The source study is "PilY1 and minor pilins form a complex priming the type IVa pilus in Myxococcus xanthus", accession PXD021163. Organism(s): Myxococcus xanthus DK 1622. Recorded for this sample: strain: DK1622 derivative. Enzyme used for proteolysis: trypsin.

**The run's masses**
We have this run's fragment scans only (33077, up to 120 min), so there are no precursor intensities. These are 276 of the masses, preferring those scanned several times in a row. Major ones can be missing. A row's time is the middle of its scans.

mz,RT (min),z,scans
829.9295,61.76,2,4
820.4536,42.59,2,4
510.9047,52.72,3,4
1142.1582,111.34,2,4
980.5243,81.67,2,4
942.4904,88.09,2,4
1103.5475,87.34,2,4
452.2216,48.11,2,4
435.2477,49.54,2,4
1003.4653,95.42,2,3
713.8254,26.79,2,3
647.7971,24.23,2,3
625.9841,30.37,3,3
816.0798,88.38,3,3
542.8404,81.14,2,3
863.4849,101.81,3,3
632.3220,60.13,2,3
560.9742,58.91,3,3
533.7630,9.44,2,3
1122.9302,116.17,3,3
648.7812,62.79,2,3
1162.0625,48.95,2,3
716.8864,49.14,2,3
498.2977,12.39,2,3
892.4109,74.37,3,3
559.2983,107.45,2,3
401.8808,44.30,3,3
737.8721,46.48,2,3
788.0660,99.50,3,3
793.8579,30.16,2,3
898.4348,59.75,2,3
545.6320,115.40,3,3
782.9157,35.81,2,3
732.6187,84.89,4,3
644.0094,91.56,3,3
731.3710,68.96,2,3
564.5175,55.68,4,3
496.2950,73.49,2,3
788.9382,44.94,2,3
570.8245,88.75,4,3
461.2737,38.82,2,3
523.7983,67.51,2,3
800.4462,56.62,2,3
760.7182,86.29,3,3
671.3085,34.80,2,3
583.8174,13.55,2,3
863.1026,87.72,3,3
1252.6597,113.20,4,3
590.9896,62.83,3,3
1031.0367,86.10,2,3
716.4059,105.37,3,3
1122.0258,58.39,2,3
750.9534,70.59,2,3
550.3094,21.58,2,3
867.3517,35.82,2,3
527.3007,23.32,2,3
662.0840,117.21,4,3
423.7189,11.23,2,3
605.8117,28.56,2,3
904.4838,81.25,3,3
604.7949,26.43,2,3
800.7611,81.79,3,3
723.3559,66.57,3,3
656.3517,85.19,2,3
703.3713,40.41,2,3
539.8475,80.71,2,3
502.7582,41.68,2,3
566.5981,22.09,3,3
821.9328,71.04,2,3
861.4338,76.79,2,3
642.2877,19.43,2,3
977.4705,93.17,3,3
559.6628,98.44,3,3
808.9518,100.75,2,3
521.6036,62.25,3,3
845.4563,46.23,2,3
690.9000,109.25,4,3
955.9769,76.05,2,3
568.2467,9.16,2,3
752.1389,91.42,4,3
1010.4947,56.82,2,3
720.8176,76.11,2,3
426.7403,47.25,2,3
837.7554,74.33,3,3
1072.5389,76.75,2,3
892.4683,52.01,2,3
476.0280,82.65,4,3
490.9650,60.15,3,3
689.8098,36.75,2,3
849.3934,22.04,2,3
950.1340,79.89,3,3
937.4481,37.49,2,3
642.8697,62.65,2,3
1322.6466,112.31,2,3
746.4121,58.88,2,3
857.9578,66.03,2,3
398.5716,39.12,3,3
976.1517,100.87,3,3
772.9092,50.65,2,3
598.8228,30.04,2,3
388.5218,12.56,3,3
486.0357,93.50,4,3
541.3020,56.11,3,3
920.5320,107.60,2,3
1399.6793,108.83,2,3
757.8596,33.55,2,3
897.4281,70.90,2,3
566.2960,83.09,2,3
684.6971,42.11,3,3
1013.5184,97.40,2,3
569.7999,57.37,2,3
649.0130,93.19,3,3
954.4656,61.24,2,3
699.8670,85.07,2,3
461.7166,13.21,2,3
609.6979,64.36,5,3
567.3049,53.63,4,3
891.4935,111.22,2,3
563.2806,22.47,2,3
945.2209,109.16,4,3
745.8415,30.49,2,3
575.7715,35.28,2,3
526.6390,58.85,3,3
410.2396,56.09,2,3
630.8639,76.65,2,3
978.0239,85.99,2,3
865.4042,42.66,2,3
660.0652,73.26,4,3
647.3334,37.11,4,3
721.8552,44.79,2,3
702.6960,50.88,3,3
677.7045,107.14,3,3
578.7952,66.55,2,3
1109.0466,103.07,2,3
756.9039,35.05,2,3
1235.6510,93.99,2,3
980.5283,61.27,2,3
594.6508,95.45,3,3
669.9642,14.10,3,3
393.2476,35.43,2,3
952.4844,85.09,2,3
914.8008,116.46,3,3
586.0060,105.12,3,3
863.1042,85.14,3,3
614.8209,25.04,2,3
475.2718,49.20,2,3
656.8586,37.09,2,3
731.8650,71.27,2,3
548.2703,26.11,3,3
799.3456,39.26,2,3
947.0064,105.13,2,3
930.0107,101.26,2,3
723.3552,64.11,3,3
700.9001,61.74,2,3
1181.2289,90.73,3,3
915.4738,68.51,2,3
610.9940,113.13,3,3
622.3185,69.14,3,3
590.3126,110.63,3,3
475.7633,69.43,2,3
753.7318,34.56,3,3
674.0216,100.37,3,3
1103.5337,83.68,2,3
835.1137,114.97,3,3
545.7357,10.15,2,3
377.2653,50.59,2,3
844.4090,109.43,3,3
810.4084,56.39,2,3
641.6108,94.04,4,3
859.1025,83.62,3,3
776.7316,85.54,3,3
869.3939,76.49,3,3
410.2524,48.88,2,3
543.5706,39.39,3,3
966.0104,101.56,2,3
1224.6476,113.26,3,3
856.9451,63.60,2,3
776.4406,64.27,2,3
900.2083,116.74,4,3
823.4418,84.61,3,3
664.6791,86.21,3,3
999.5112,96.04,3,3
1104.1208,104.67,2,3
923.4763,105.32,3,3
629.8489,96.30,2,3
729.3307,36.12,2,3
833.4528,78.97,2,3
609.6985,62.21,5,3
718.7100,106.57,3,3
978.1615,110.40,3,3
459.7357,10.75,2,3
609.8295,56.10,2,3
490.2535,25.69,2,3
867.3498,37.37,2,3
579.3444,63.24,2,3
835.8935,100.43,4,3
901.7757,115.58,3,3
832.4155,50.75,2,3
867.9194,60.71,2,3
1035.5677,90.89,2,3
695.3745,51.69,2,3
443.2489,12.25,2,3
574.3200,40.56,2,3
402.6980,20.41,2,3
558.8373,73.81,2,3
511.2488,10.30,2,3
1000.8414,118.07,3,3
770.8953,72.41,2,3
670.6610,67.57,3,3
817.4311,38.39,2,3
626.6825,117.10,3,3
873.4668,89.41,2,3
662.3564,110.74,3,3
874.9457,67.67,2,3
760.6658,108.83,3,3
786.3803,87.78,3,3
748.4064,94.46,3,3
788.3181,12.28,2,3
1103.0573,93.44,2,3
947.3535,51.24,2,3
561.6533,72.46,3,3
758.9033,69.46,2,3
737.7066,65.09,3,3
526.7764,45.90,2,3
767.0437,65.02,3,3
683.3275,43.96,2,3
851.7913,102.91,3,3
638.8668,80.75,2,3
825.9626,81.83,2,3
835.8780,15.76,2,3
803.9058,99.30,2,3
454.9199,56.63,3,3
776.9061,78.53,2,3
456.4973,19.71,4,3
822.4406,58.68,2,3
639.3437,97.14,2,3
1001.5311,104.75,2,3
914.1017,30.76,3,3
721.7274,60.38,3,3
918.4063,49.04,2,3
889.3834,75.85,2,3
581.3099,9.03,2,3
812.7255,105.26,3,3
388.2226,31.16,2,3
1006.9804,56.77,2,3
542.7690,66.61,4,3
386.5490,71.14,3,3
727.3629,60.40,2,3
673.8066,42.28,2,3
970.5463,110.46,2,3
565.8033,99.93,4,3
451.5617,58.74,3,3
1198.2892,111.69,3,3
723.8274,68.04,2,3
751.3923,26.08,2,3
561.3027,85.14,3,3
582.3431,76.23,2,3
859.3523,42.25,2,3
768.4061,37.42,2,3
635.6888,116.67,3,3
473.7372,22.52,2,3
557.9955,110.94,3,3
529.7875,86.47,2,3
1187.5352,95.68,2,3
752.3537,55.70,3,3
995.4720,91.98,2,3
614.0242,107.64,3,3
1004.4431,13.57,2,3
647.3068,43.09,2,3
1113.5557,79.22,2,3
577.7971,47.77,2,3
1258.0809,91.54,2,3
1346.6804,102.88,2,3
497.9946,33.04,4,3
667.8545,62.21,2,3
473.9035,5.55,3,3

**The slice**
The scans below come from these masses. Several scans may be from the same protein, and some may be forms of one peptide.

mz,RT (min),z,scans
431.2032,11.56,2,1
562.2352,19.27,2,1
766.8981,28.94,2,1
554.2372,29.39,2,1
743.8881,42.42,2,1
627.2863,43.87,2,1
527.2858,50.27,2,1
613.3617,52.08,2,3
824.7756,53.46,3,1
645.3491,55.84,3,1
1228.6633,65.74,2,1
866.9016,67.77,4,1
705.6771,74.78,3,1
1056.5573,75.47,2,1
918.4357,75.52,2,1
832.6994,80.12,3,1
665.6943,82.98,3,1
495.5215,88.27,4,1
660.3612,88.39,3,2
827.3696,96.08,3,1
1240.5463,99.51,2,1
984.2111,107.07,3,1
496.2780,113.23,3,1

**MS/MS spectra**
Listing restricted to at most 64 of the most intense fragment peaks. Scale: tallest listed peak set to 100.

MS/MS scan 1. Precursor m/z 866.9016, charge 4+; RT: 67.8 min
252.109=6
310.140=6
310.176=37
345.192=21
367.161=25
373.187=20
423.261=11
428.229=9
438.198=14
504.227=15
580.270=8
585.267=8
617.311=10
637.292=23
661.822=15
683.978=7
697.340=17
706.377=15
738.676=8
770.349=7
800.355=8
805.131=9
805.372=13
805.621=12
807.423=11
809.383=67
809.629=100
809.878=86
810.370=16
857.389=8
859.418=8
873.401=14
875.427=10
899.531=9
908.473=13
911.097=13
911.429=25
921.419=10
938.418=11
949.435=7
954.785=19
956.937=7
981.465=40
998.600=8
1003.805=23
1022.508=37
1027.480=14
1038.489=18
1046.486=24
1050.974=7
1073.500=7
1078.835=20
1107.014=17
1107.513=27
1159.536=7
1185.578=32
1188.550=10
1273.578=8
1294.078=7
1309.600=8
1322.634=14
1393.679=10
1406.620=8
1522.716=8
Peak annotations:
809.629 → y28++++ isotope
809.878 → y28++++ 2nd isotope
809.383 → y28++++
981.465 → y17++
310.176 → y2
1022.508 → y9
1185.578 → y10
1107.513 → y19++ isotope
911.429 → y23+++ isotope
367.161 → b4-H2O
1046.486 → y27+++
1003.805 → y25+++
373.187 → PGAF internal
1078.835 → y28+++
954.785 → y24+++
1038.489 → y18++
1107.014 → y19++
697.340 → y12++
504.227 → PGAFM internal
661.822 → y11++
706.377 → y6
873.401 → y22+++
438.198 → b5-H2O
1027.480 → y26+++
1322.634 → y11
908.473 → y8
911.097 → y23+++
807.423 → y7
423.261 → y3
1188.550 → y20++
875.427 → y15++
1393.679 → y12
617.311 → PGAFML internal
1522.716 → y13
1309.600 → y22++
585.267 → b6-H2O
310.140 → b3-H2O
252.109 → HN internal
Plausible peptides:
- ETPGAFMLNQYHNPDNIEAHYNTTGPEIYK, 99%

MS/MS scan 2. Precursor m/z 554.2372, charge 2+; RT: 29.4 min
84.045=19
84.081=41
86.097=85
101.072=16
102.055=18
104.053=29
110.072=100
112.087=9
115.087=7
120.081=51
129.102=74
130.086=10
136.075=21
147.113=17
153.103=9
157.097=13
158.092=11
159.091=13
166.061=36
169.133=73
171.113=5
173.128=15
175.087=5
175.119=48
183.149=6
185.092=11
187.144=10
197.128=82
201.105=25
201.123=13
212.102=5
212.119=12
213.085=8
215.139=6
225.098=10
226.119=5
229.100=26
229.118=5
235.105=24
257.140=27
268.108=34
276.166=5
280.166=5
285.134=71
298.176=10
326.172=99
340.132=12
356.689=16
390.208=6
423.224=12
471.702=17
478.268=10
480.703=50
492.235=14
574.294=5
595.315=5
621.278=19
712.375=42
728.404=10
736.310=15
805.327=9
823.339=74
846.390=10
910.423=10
Peak annotations:
110.072 → imm H
823.339 → y6
285.134 → b2
120.081 → imm F
480.703 → y7++
175.119 → y1
104.053 → imm M
257.140 → a2
621.278 → y4
84.045 → imm E-H2O
102.055 → imm E
471.702 → y7-H2O++
736.310 → y5
492.235 → y3
159.091 → imm W
158.092 → y1-NH3
112.087 → imm R-NH3
805.327 → y6-H2O
Plausible peptides:
- FHSDEWMR, 99%

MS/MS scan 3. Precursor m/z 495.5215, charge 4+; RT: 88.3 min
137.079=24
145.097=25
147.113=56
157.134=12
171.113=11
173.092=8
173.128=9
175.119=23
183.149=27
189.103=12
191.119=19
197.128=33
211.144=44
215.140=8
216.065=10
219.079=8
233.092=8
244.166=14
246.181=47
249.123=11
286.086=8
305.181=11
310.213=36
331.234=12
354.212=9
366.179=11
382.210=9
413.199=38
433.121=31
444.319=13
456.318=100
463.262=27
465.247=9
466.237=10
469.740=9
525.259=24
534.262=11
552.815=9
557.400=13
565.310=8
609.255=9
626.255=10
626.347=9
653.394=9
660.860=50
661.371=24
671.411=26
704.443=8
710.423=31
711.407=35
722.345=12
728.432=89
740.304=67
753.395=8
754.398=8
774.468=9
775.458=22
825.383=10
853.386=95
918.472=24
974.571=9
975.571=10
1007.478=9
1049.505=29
Peak annotations:
456.318 → y4
853.386 → b7
728.432 → y7
740.304 → b6
147.113 → y1
246.181 → y2
211.144 → PL internal
310.213 → PLV internal
711.407 → y7-NH3
197.128 → LT-H2O internal
710.423 → y7-H2O
1049.505 → b9-H2O
183.149 → PL-CO internal
671.411 → y6
145.097 → TA-CO internal
525.259 → b9-H2O++
171.113 → IG internal
366.179 → DIH internal
534.262 → b9++
626.255 → b5
653.394 → y6-H2O
215.140 → LT internal
219.079 → a2
173.092 → TA internal
Plausible peptides:
- MDIHENILTAIGNTPLVK, 99%

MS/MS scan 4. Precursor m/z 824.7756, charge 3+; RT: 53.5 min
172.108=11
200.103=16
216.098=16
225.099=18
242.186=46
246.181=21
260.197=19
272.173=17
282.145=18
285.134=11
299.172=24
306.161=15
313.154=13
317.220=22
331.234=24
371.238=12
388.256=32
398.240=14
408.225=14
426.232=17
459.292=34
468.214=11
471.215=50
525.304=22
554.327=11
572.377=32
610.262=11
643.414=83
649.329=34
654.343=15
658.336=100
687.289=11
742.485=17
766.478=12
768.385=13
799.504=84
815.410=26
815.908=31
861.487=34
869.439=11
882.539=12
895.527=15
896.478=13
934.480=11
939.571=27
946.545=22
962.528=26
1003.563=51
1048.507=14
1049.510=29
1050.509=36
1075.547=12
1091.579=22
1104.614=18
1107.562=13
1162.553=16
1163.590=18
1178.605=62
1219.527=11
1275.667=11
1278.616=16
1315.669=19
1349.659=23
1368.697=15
Peak annotations:
799.504 → y9
643.414 → y7
1003.563 → y11
242.186 → b2
459.292 → y5
572.377 → y6
388.256 → y4
525.304 → PGGTIV internal
946.545 → y10
317.220 → y3
246.181 → y2
1163.590 → b25++
1104.614 → y12
742.485 → y8
426.232 → PGGTI internal
216.098 → GGT internal
895.527 → b9
1368.697 → b14
1107.562 → y24-NH3++
882.539 → y10-CH4SO
766.478 → b8
1275.667 → y14
554.327 → b6
Plausible peptides:
- LKPGGTIVENTSGNTGM(+15.99)GVALAAAVK, 99%

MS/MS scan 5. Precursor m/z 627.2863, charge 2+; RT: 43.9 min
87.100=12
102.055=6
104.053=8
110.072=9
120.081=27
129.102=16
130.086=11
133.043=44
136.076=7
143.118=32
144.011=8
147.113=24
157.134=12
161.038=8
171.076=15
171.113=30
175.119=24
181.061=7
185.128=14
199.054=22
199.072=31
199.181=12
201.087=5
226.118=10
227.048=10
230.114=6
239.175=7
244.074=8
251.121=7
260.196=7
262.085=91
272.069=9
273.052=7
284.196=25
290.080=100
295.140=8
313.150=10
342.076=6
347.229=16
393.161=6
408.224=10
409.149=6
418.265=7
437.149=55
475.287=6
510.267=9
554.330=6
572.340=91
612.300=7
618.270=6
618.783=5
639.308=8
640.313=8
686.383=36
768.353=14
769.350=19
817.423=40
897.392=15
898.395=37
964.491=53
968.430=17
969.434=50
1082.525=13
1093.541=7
Peak annotations:
290.080 → b2
262.085 → a2
572.340 → y6
437.149 → b3
964.491 → y9
133.043 → a1
817.423 → y8
686.383 → y7
120.081 → imm F
147.113 → y1
347.229 → y3
129.102 → y1-H2O
130.086 → y1-NH3
313.150 → PGAS internal
226.118 → PGA internal
272.069 → b2-H2O
104.053 → imm M
1093.541 → y10
260.196 → y2
418.265 → y4
475.287 → y5
554.330 → y6-H2O
102.055 → imm E
393.161 → FMN internal
Plausible peptides:
- C(+57.02)EFMNPGASIK, 99%
Probable second peptide in the scan: GLLAEEEATYR, charge 2, m/z 626.31; its peaks: b2 171.113, y1 175.119, b3 284.196, y4 510.267, y5 639.308, y6 768.353, y7 897.392, y8 968.430

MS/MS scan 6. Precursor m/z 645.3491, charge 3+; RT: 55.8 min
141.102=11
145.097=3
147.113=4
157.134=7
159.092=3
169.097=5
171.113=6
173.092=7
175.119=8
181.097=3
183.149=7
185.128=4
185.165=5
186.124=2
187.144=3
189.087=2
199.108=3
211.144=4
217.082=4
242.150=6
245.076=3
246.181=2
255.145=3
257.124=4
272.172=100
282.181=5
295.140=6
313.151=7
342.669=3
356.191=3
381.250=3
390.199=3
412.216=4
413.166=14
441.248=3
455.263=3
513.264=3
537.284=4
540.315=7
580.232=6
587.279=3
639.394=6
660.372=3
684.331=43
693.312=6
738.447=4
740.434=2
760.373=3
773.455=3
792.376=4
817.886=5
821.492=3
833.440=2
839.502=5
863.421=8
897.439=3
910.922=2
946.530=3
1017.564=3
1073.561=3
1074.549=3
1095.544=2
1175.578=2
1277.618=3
Peak annotations:
272.172 → y2
684.331 → y6
413.166 → PAED internal
141.102 → PA-CO internal
175.119 → y1
157.134 → a2
313.151 → PTN internal
540.315 → b6
171.113 → LG internal
242.150 → b3
295.140 → PTN-H2O internal
839.502 → b9
169.097 → PA internal
185.128 → b2
217.082 → ED-CO internal
257.124 → GAQ internal
738.447 → b8
412.216 → PTNV internal
821.492 → b9-H2O
245.076 → ED internal
342.669 → y6++
587.279 → y5
255.145 → y2-NH3
356.191 → GAQV internal
181.097 → TP-H2O internal
441.248 → b5
199.108 → TP internal
897.439 → y8
1095.544 → y10
Plausible peptides:
- ALGAQVVVTPTNVPAEDPR, 99%

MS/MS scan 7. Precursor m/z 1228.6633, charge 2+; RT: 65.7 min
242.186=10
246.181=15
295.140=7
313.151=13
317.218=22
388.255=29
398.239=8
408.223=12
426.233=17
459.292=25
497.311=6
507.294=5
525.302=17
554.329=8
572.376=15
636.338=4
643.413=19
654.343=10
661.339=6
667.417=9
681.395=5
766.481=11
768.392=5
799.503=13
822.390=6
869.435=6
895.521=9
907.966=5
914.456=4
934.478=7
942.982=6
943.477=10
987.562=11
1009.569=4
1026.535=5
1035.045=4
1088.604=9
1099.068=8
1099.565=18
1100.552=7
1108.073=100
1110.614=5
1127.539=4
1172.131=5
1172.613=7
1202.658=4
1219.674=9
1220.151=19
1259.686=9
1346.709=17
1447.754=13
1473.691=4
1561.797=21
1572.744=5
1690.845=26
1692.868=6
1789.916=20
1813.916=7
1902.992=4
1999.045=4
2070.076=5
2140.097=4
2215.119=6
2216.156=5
Relative to scan 4, this peptide measures about 15.99 Da lighter. Recurring here: that scan's b9, y2, y3, y4, y5, y6, y7 and y9. Shifted by that mass: that scan's y11 to 987.562, y12 to 1088.604, y14 to 1259.686.
Peak annotations:
1108.073 → y24++
388.255 → y4
1690.845 → y18
459.292 → y5
317.218 → y3
1561.797 → y17
1789.916 → y19
1220.151 → precursor-NH3++
643.413 → y7
1099.565 → y24-NH3++
525.302 → PGGTIV internal
1346.709 → y15
426.233 → PGGTI internal
572.376 → y6
246.181 → y2
1447.754 → y16
799.503 → y9
313.151 → PGGT internal
766.481 → b8
987.562 → y11
242.186 → b2
943.477 → y20-NH3++
1259.686 → y14
895.521 → b9
667.417 → b7
1088.604 → y12
1099.068 → y24-H2O++
554.329 → b6
1813.916 → b19
2215.119 → y24
942.982 → b20++
1172.131 → y25++
1026.535 → b22-NH3++
1110.614 → b11
1202.658 → y13
1902.992 → y20
1035.045 → b22++
1009.569 → b10
2140.097 → b23
Plausible peptides:
- LKPGGTIVENTSGNTGMGVALAAAVK, 99%

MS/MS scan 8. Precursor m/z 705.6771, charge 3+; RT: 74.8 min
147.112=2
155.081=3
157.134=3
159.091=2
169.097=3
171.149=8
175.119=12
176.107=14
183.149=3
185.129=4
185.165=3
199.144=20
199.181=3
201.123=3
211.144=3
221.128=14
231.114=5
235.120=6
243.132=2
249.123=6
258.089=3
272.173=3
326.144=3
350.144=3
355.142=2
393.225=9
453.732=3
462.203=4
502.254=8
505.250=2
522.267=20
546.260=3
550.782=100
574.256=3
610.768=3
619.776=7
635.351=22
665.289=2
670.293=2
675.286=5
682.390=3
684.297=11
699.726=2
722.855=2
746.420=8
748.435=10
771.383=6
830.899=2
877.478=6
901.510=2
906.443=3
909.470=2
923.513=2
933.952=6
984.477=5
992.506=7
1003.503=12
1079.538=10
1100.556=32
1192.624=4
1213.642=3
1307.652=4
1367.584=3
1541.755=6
Peak annotations:
635.351 → y5
522.267 → y4
221.128 → a2
175.119 → y1
684.297 → b12++
748.435 → y6
1079.538 → y9
393.225 → y3
619.776 → b11++
992.506 → y8
877.478 → y7
1541.755 → y13
933.952 → y16++
249.123 → b2
235.120 → HP internal
771.383 → y13++
984.477 → y17++
231.114 → b2-H2O
675.286 → b12-H2O++
462.203 → b8++
1192.624 → y10
1307.652 → y11
1367.584 → b12
610.768 → b11-H2O++
326.144 → TSH internal
350.144 → PHD internal
201.123 → LS internal
243.132 → EL internal
722.855 → y12++
665.289 → PHDLSD internal
Plausible peptides:
- FTTSHPHDLSDELIEAFR, 99%

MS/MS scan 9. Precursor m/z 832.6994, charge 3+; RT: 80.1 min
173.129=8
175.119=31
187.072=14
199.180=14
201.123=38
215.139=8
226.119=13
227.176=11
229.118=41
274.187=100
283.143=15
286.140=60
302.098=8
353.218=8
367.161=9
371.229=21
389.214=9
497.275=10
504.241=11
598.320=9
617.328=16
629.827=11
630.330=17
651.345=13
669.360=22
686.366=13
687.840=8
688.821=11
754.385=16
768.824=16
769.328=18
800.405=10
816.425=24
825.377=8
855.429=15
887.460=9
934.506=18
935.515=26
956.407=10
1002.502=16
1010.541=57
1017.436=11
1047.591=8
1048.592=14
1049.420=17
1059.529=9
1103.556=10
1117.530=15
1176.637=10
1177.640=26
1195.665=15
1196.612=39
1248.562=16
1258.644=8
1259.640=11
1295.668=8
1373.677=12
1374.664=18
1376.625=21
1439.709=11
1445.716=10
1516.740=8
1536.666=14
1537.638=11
Peak annotations:
274.187 → y2
286.140 → b3
229.118 → b2
201.123 → a2
175.119 → y1
1376.625 → y12
769.328 → y13++ isotope
754.385 → y6
1002.502 → y8
1248.562 → y10
617.328 → y5
768.824 → y13++
855.429 → y7
1117.530 → y9
1536.666 → y13
187.072 → EG internal
688.821 → y12++
504.241 → y4
956.407 → y16++
389.214 → y3
825.377 → y14++
302.098 → GED internal
Plausible peptides:
- VEGIGEDM(+15.99)LC(+57.02)GAMDFTHLDDVR, 99%
Probable second peptide in the scan: LLGSVGEPINPEVWR, charge 2, m/z 833.45; its peaks: b2 227.176, b4 371.229, y5 686.366, y6 800.405, y8 1010.541, y10 1196.612, y11 1295.668

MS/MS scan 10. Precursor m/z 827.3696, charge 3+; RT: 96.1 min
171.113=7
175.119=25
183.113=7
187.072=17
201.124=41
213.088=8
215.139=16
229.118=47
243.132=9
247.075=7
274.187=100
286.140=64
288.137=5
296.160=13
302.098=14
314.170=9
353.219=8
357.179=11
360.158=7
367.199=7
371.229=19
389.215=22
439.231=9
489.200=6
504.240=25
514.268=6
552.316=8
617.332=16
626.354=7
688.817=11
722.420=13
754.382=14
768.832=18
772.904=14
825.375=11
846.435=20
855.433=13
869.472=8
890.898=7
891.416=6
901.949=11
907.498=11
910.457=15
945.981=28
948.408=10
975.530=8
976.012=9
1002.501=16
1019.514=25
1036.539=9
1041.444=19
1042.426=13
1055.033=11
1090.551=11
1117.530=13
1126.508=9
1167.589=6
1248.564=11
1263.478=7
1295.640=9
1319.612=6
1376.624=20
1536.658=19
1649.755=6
Compared with scan 9, the neutral mass is about 15.99 Da lighter. Recurring here: that scan's y8, y9, y10, y12, y12++, y13, y13++ and y14++. Moved by the same mass, divided by the ion's charge: scan 9's y16++ to 948.408.
Peak annotations:
274.187 → y2
286.140 → b3
229.118 → b2
201.124 → a2
175.119 → y1
504.240 → y4
389.215 → y3
1376.624 → y12
1041.444 → y18++
1536.658 → y13
768.832 → y13++
187.072 → EG internal
617.332 → y5
1002.501 → y8
302.098 → GED internal
754.382 → y6
1117.530 → y9
855.433 → y7
357.179 → EGIG internal
1248.564 → y10
825.375 → y14++
688.817 → y12++
948.408 → y16++
171.113 → GI internal
247.075 → DM internal
360.158 → DML internal
890.898 → y15++
1649.755 → y14
489.200 → EDML internal
1319.612 → y11
Plausible peptides:
- VEGIGEDMLC(+57.02)GAMDFTHLDDVR, 99%

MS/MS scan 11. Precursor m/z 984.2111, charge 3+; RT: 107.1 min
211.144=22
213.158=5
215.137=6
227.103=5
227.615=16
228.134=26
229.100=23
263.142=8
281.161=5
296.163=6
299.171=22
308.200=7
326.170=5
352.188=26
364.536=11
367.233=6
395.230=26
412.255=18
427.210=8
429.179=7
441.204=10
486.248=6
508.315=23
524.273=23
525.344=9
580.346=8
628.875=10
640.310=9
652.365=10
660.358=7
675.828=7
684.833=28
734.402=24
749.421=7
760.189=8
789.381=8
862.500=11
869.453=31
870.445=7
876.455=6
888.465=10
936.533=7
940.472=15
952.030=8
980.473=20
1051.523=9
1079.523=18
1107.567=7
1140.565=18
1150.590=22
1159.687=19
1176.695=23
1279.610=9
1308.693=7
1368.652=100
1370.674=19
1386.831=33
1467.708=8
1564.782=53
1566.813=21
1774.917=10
Peak annotations:
1368.652 → y13
1564.782 → y15
1386.831 → b13
869.453 → y8
684.833 → y13++
395.230 → b4-NH3
228.134 → b2
1176.695 → b11
508.315 → b5-NH3
524.273 → PPTVE internal
229.100 → PM internal
211.144 → PL internal
299.171 → b3
1140.565 → y11
412.255 → b4
1774.917 → y17
525.344 → b5
1051.523 → y10-H2O
675.828 → y13-H2O++
429.179 → PMAE internal
367.233 → b7-NH3++
227.103 → EP internal
326.170 → VEP internal
281.161 → b3-H2O
Plausible peptides:
- QVALLKPPTVEPLPVPMAEAPFHVVAEA, 90%

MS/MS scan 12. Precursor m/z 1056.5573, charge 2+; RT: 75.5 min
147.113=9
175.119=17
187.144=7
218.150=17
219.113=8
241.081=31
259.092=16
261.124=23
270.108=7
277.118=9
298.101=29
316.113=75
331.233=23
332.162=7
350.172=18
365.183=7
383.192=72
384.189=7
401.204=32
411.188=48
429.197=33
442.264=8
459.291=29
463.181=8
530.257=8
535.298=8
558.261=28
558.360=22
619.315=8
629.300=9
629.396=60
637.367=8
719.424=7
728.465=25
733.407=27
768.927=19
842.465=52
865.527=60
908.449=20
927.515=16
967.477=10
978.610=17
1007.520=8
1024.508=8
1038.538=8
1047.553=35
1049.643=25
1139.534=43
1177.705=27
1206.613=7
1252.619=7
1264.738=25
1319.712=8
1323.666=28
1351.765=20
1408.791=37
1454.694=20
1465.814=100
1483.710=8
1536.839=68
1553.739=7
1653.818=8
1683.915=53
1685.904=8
Peak annotations:
1465.814 → y16
316.113 → b3
1536.839 → y17
865.527 → y8
629.396 → y6
1683.915 → y18
842.465 → y18++
411.188 → b4-H2O
1408.791 → y15
1047.553 → precursor-H2O++
429.197 → b4
401.204 → a4
241.081 → b2-H2O
298.101 → b3-H2O
459.291 → y4
558.261 → b5-H2O
1177.705 → y12
733.407 → y16++
728.465 → y7
1049.643 → y10
1264.738 → y13
331.233 → y3
558.360 → y5
1351.765 → y14
768.927 → y17++
978.610 → y9
218.150 → y2
927.515 → y20++
259.092 → b2
147.113 → y1
1483.710 → b16
1653.818 → b18
442.264 → y4-NH3
219.113 → FA internal
Plausible peptides:
- EEGIFAGGSSGAAIHVAVQLAK, 99%

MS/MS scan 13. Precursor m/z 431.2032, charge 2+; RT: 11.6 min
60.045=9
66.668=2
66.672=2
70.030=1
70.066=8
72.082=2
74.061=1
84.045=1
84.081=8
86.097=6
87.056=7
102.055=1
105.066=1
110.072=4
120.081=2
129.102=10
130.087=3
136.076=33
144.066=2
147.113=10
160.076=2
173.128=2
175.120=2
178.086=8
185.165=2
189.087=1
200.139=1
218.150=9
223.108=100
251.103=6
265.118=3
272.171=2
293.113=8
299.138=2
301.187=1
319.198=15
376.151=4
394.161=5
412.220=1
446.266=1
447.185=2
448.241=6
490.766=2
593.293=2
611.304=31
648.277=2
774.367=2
Peak annotations:
223.108 → a2
136.076 → imm Y
611.304 → y5
319.198 → y3
147.113 → y1
129.102 → y1-H2O
218.150 → y2
60.045 → a1
293.113 → YE internal
84.081 → imm K-NH3
251.103 → b2
448.241 → y4
394.161 → YET internal
376.151 → YET-H2O internal
265.118 → YE-CO internal
130.087 → y1-NH3
774.367 → y6
593.293 → y5-H2O
74.061 → imm T
301.187 → y3-H2O
200.139 → y2-H2O
84.045 → imm E-H2O
102.055 → imm E
Plausible peptides:
- SYYETAK, 99%

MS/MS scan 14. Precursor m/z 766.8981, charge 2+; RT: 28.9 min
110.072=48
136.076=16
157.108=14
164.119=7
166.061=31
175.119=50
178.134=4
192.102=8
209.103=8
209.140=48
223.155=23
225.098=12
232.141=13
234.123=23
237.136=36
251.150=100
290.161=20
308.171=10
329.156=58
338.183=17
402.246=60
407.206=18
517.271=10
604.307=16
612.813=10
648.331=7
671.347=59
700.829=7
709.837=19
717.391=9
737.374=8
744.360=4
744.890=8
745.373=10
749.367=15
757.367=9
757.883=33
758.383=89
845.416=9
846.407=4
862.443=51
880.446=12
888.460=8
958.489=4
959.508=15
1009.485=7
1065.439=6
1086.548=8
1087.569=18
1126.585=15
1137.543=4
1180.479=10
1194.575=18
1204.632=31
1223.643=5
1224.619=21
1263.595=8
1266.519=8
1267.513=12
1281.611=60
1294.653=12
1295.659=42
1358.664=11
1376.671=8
Peak annotations:
758.383 → precursor-NH3++
671.347 → b6
329.156 → b3
862.443 → y7
175.119 → y1
757.883 → precursor-H2O++
1204.632 → y10
407.206 → y3
1126.585 → b10
157.108 → y1-H2O
1358.664 → b12
845.416 → y7-NH3
1376.671 → y12
Plausible peptides:
- RGDKVDQVVETMR, 90%

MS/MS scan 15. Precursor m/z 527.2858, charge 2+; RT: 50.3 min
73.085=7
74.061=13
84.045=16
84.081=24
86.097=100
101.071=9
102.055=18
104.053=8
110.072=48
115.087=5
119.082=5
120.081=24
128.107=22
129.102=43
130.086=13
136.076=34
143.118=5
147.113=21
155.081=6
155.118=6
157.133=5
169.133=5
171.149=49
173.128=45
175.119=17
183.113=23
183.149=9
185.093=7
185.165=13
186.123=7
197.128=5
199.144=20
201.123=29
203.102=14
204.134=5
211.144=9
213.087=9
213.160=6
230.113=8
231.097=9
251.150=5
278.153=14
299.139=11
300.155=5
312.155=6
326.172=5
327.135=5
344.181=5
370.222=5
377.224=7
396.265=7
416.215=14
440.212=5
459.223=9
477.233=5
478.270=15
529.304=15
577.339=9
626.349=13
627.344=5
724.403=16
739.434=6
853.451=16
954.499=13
Peak annotations:
173.128 → a2
129.102 → y1-H2O
201.123 → b2
84.081 → imm K-NH3
120.081 → imm F
183.113 → b2-H2O
147.113 → y1
102.055 → imm E
724.403 → y6
853.451 → y7
84.045 → imm E-H2O
478.270 → y4
278.153 → y2
74.061 → imm T
130.086 → y1-NH3
954.499 → y8
459.223 → b4-H2O
577.339 → y5
104.053 → imm M
377.224 → y3
312.155 → b3-H2O
477.233 → b4
Plausible peptides:
- VTEFVTVMK, 99%

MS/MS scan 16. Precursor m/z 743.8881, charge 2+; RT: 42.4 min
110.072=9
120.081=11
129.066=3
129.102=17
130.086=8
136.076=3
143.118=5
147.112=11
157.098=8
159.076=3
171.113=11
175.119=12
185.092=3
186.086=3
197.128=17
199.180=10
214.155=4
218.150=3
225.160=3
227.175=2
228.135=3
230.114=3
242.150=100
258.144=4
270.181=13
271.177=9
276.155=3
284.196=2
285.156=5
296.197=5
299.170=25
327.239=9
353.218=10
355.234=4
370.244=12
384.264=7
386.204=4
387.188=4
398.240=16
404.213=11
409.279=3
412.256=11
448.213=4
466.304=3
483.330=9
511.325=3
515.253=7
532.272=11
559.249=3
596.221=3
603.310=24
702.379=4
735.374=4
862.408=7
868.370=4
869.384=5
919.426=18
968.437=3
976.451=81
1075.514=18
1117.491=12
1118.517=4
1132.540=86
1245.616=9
Peak annotations:
242.150 → b3
1132.540 → y11
976.451 → y9
299.170 → VAQ internal
603.310 → y5
919.426 → y8
1075.514 → y10
129.102 → y1-H2O
270.181 → IGV internal
532.272 → y4
404.213 → y3
171.113 → IG internal
412.256 → b5
147.112 → y1
199.180 → LI-CO internal
1245.616 → y12
483.330 → a6
327.239 → a4
130.086 → y1-NH3
157.098 → GV internal
862.408 → y7
143.118 → IG-CO internal
214.155 → a3
387.188 → y3-NH3
386.204 → y3-H2O
735.374 → precursor-NH3++
702.379 → y6
258.144 → y2-H2O
355.234 → b4
276.155 → y2
511.325 → b6
129.066 → b2
284.196 → LIG internal
227.175 → LI internal
Plausible peptides:
- GALIGVGGC(+57.02)VAQQEK, 99%

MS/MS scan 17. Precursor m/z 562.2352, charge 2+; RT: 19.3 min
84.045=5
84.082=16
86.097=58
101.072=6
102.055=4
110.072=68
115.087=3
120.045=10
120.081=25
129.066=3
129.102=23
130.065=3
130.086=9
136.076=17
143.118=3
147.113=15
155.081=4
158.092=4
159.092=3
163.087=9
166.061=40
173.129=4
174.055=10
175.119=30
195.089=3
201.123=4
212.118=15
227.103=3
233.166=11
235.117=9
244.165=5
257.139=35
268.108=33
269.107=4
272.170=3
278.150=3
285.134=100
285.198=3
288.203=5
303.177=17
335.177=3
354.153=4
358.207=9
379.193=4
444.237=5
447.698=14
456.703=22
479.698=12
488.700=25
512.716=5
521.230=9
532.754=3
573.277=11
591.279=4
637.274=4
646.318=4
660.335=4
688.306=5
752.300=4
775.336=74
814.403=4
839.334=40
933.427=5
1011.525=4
Relative to scan 2, the neutral mass is about 16.00 Da heavier. Recurring here: scan 2's b2 and y1. Shifted by that mass, divided by the ion's charge: scan 2's y4 to 637.274, y5 to 752.300, y6 to 839.334, y7++ to 488.700.
Peak annotations:
285.134 → b2
775.336 → y6-CH4SO
110.072 → imm H
839.334 → y6
257.139 → a2
175.119 → y1
488.700 → y7++
120.081 → imm F
456.703 → y7-CH4SO++
479.698 → y7-H2O++
573.277 → y4-CH4SO
444.237 → y3-CH4SO
84.045 → imm E-H2O
688.306 → y5-CH4SO
637.274 → y4
354.153 → b3-H2O
102.055 → imm E
752.300 → y5
158.092 → y1-NH3
159.092 → imm W
Plausible peptides:
- FHSDEWM(+15.99)R, 99%

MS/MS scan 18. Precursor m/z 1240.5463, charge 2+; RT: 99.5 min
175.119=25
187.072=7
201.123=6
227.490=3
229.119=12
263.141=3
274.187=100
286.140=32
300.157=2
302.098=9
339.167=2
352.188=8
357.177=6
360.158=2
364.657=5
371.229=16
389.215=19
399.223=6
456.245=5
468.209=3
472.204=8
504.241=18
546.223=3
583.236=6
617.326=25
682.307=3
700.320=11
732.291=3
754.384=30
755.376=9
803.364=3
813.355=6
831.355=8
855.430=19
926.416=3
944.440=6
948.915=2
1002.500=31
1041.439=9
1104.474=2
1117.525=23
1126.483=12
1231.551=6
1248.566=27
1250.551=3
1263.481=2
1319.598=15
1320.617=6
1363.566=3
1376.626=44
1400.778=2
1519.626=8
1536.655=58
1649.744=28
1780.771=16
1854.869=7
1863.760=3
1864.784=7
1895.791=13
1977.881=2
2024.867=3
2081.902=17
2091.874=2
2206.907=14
The same neutral mass as scan 10, at another charge, but 3 min later. Recurring here: that scan's y8, y9, y10, y11, y12, y13, y14 and y18++.
Peak annotations:
274.187 → y2
1536.655 → y13
1376.626 → y12
286.140 → b3
1002.500 → y8
754.384 → y6
1649.744 → y14
1248.566 → y10
175.119 → y1
617.326 → y5
1117.525 → y9
855.430 → y7
389.215 → y3
504.241 → y4
371.229 → a4
1780.771 → y15
1319.598 → y11
2206.907 → b20
1895.791 → y16
229.119 → b2
1126.483 → y20++
700.320 → b7
1041.439 → y18++
302.098 → GED internal
1519.626 → y13-NH3
831.355 → b8
187.072 → EG internal
1231.551 → precursor-H2O++
201.123 → a2
813.355 → b8-H2O
357.177 → EGIG internal
944.440 → b9
399.223 → b4
456.245 → b5
682.307 → b7-H2O
803.364 → a8
1363.566 → b13
1863.760 → b17
2024.867 → y17
1104.474 → b10
360.158 → DML internal
2091.874 → b19
300.157 → EGI internal
Plausible peptides:
- VEGIGEDMLC(+57.02)GAMDFTHLDDVR, 99%

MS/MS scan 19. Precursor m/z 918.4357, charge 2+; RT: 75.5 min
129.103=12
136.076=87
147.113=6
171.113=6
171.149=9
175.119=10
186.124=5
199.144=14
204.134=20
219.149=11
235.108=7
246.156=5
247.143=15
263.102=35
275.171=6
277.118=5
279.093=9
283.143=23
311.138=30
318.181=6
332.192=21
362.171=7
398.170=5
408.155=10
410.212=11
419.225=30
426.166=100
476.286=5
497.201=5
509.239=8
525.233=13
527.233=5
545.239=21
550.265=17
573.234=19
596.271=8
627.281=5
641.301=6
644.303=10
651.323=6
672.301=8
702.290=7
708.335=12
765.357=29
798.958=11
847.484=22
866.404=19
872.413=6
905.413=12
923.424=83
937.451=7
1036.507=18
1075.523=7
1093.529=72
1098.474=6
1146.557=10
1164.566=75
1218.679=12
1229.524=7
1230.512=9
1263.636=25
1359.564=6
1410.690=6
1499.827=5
Peak annotations:
426.166 → b3
136.076 → imm Y
923.424 → y11
1164.566 → y14
1093.529 → y13
263.102 → b2
311.138 → YF internal
419.225 → y5
765.357 → y9
1263.636 → y15
283.143 → YF-CO internal
545.239 → a4
332.192 → y4
204.134 → y2
866.404 → y10
573.234 → b4
1036.507 → y12
550.265 → y6
247.143 → FV internal
525.233 → DYFV internal
708.335 → y8
905.413 → y11-H2O
129.103 → y1-H2O
219.149 → FV-CO internal
1146.557 → y14-H2O
408.155 → b3-H2O
644.303 → a5
672.301 → b5
1075.523 → y13-H2O
235.108 → a2
171.113 → VA internal
275.171 → y3
147.113 → y1
318.181 → FVA internal
186.124 → y2-H2O
398.170 → a3
Plausible peptides:
- FDYFVAGLGTGGTMSGAGK, 99%

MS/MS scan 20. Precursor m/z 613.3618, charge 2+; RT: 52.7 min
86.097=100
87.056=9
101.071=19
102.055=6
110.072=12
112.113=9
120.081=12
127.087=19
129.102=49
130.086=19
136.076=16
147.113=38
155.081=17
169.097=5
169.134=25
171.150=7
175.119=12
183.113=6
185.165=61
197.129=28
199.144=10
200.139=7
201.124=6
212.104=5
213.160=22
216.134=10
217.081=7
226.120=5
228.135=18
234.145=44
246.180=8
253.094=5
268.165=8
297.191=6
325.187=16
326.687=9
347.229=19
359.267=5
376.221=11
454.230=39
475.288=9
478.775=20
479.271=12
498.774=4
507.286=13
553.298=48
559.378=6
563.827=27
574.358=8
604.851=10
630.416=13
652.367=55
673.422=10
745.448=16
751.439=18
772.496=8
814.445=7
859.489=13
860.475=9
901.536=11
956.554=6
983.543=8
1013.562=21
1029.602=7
Peak annotations:
86.097 → imm L/I
185.165 → a2
129.102 → y1-H2O
147.113 → y1
213.160 → b2
1013.562 → y10
478.775 → y9++
130.086 → y1-NH3
745.448 → y7
507.286 → y10++
630.416 → y6
859.489 → y8
604.851 → precursor-NH3++
87.056 → imm N
246.180 → y2
956.554 → y9
559.378 → y5
359.267 → y3
498.774 → y10-NH3++
Plausible peptides:
- LVGPNDATVLVK, 99%

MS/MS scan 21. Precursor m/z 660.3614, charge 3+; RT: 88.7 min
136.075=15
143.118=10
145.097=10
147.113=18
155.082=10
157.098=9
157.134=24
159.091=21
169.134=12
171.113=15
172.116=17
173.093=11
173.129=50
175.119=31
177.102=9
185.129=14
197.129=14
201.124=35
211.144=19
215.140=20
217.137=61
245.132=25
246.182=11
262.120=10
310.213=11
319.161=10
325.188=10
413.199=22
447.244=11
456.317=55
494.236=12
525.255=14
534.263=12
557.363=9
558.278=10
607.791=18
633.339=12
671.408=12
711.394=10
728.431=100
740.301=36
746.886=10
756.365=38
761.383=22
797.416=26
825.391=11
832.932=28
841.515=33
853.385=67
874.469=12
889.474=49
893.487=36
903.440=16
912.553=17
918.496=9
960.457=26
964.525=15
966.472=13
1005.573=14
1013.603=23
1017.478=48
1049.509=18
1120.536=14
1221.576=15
The same neutral mass as scan 3, at another charge and at about the same time. Shared peaks include that scan's b6, b7, b9++, y1, y2, y4, y6 and y7.
Peak annotations:
728.431 → y7
853.385 → b7
456.317 → y4
740.301 → b6
841.515 → y8
1013.603 → y10
1049.509 → b9-H2O
147.113 → y1
912.553 → y9
1120.536 → b10-H2O
525.255 → b9-H2O++
966.472 → b8
534.263 → b9++
494.236 → IHEN internal
671.408 → y6
310.213 → PLV internal
246.182 → y2
825.391 → a7
557.363 → y5
Plausible peptides:
- MDIHENILTAIGNTPLVK, 99%

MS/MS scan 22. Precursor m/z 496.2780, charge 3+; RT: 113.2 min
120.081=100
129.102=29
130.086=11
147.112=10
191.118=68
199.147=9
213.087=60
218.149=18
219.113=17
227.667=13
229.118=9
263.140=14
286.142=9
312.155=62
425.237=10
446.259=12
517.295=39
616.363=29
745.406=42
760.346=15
Peak annotations:
120.081 → imm F
191.118 → a2
312.155 → PDV internal
213.087 → PD internal
745.406 → y7
517.295 → y5
129.102 → y1-H2O
616.363 → y6
218.149 → y2
219.113 → b2
446.259 → y4
130.086 → y1-NH3
425.237 → PDVL internal
147.112 → y1
229.118 → VE internal
Plausible peptides:
- AFPDVLVEVADLAK, 99%

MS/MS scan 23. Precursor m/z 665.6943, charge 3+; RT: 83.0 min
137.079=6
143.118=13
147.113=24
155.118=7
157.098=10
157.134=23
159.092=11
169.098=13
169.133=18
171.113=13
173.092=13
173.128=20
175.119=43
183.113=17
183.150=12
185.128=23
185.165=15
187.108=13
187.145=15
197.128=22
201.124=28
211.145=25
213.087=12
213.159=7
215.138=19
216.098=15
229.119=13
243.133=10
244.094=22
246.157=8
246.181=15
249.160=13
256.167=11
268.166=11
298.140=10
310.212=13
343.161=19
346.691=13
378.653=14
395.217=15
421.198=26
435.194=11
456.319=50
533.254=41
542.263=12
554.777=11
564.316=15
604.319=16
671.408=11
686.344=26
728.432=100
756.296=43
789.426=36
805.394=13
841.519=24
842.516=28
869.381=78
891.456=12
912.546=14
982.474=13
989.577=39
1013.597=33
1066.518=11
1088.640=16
Relative to scan 21, this peptide measures about 16.00 Da heavier. Shared peaks include that scan's y1, y2, y4, y6, y7, y8, y9 and y10. Moved by the same mass, divided by the ion's charge: that scan's b6 to 756.296, b7 to 869.381, b8 to 982.474, b9++ to 542.263.
Peak annotations:
728.432 → y7
869.381 → b7
456.319 → y4
756.296 → b6
533.254 → b9-H2O++
1013.597 → y10
147.113 → y1
841.519 → y8
246.181 → y2
912.546 → y9
378.653 → b6++
982.474 → b8
310.212 → PLV internal
542.263 → b9++
435.194 → b7++
671.408 → y6
Plausible peptides:
- M(+15.99)DIHENILTAIGNTPLVK, 99%

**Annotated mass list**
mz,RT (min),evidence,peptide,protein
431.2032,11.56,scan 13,SYYETAK,Cystathionine beta-synthase (Q1DAQ3)
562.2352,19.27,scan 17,FHSDEWM(+15.99)R,Cystathionine beta-synthase (Q1DAQ3)
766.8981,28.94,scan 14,RGDKVDQVVETMR,Cystathionine beta-synthase (Q1DAQ3)
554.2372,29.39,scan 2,FHSDEWMR,Cystathionine beta-synthase (Q1DAQ3)
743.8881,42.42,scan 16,GALIGVGGC(+57.02)VAQQEK,miaB
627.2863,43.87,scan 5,C(+57.02)EFMNPGASIK,Cystathionine beta-synthase (Q1DAQ3)
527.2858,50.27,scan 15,VTEFVTVMK,miaB
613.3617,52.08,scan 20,LVGPNDATVLVK,Cystathionine beta-synthase (Q1DAQ3)
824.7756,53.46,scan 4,LKPGGTIVENTSGNTGM(+15.99)GVALAAAVK,Cystathionine beta-synthase (Q1DAQ3)
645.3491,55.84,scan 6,ALGAQVVVTPTNVPAEDPR,Cystathionine beta-synthase (Q1DAQ3)
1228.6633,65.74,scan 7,LKPGGTIVENTSGNTGMGVALAAAVK,Cystathionine beta-synthase (Q1DAQ3)
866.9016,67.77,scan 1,ETPGAFMLNQYHNPDNIEAHYNTTGPEIYK,Cystathionine beta-synthase (Q1DAQ3)
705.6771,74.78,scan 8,FTTSHPHDLSDELIEAFR,miaB
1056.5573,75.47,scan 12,EEGIFAGGSSGAAIHVAVQLAK,Cystathionine beta-synthase (Q1DAQ3)
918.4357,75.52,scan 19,FDYFVAGLGTGGTMSGAGK,Cystathionine beta-synthase (Q1DAQ3)
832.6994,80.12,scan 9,VEGIGEDM(+15.99)LC(+57.02)GAMDFTHLDDVR,Cystathionine beta-synthase (Q1DAQ3)
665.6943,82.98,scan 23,M(+15.99)DIHENILTAIGNTPLVK,Cystathionine beta-synthase (Q1DAQ3)
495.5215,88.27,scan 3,MDIHENILTAIGNTPLVK,Cystathionine beta-synthase (Q1DAQ3)
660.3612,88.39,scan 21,MDIHENILTAIGNTPLVK,Cystathionine beta-synthase (Q1DAQ3)
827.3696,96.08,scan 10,VEGIGEDMLC(+57.02)GAMDFTHLDDVR,Cystathionine beta-synthase (Q1DAQ3)
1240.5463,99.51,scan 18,VEGIGEDMLC(+57.02)GAMDFTHLDDVR,Cystathionine beta-synthase (Q1DAQ3)
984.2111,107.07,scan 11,QVALLKPPTVEPLPVPMAEAPFHVVAEA,miaB
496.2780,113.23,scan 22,AFPDVLVEVADLAK,miaB

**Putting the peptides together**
- Scans 1, 2, 3, 4, 5, 6, 7, 9, 10, 12, 13, 14, 17, 18, 19, 20, 21 and 23: 12 peptides of Cystathionine beta-synthase (MXAN_2041, Q1DAQ3). These scans cover residues 1-18, 22-44, 61-86, 108-133, 138-167, 173-191, 229-250, 267-288, 311-318 and 347-359 of its 455 residues.
- Scans 8, 11, 15, 16 and 22: 5 peptides of tRNA-2-methylthio-N(6)-dimethylallyladenosine synthase (miaB, Q1D5V7). These scans cover residues 72-86, 147-155, 177-190, 230-247 and 435-462 of its 462 residues.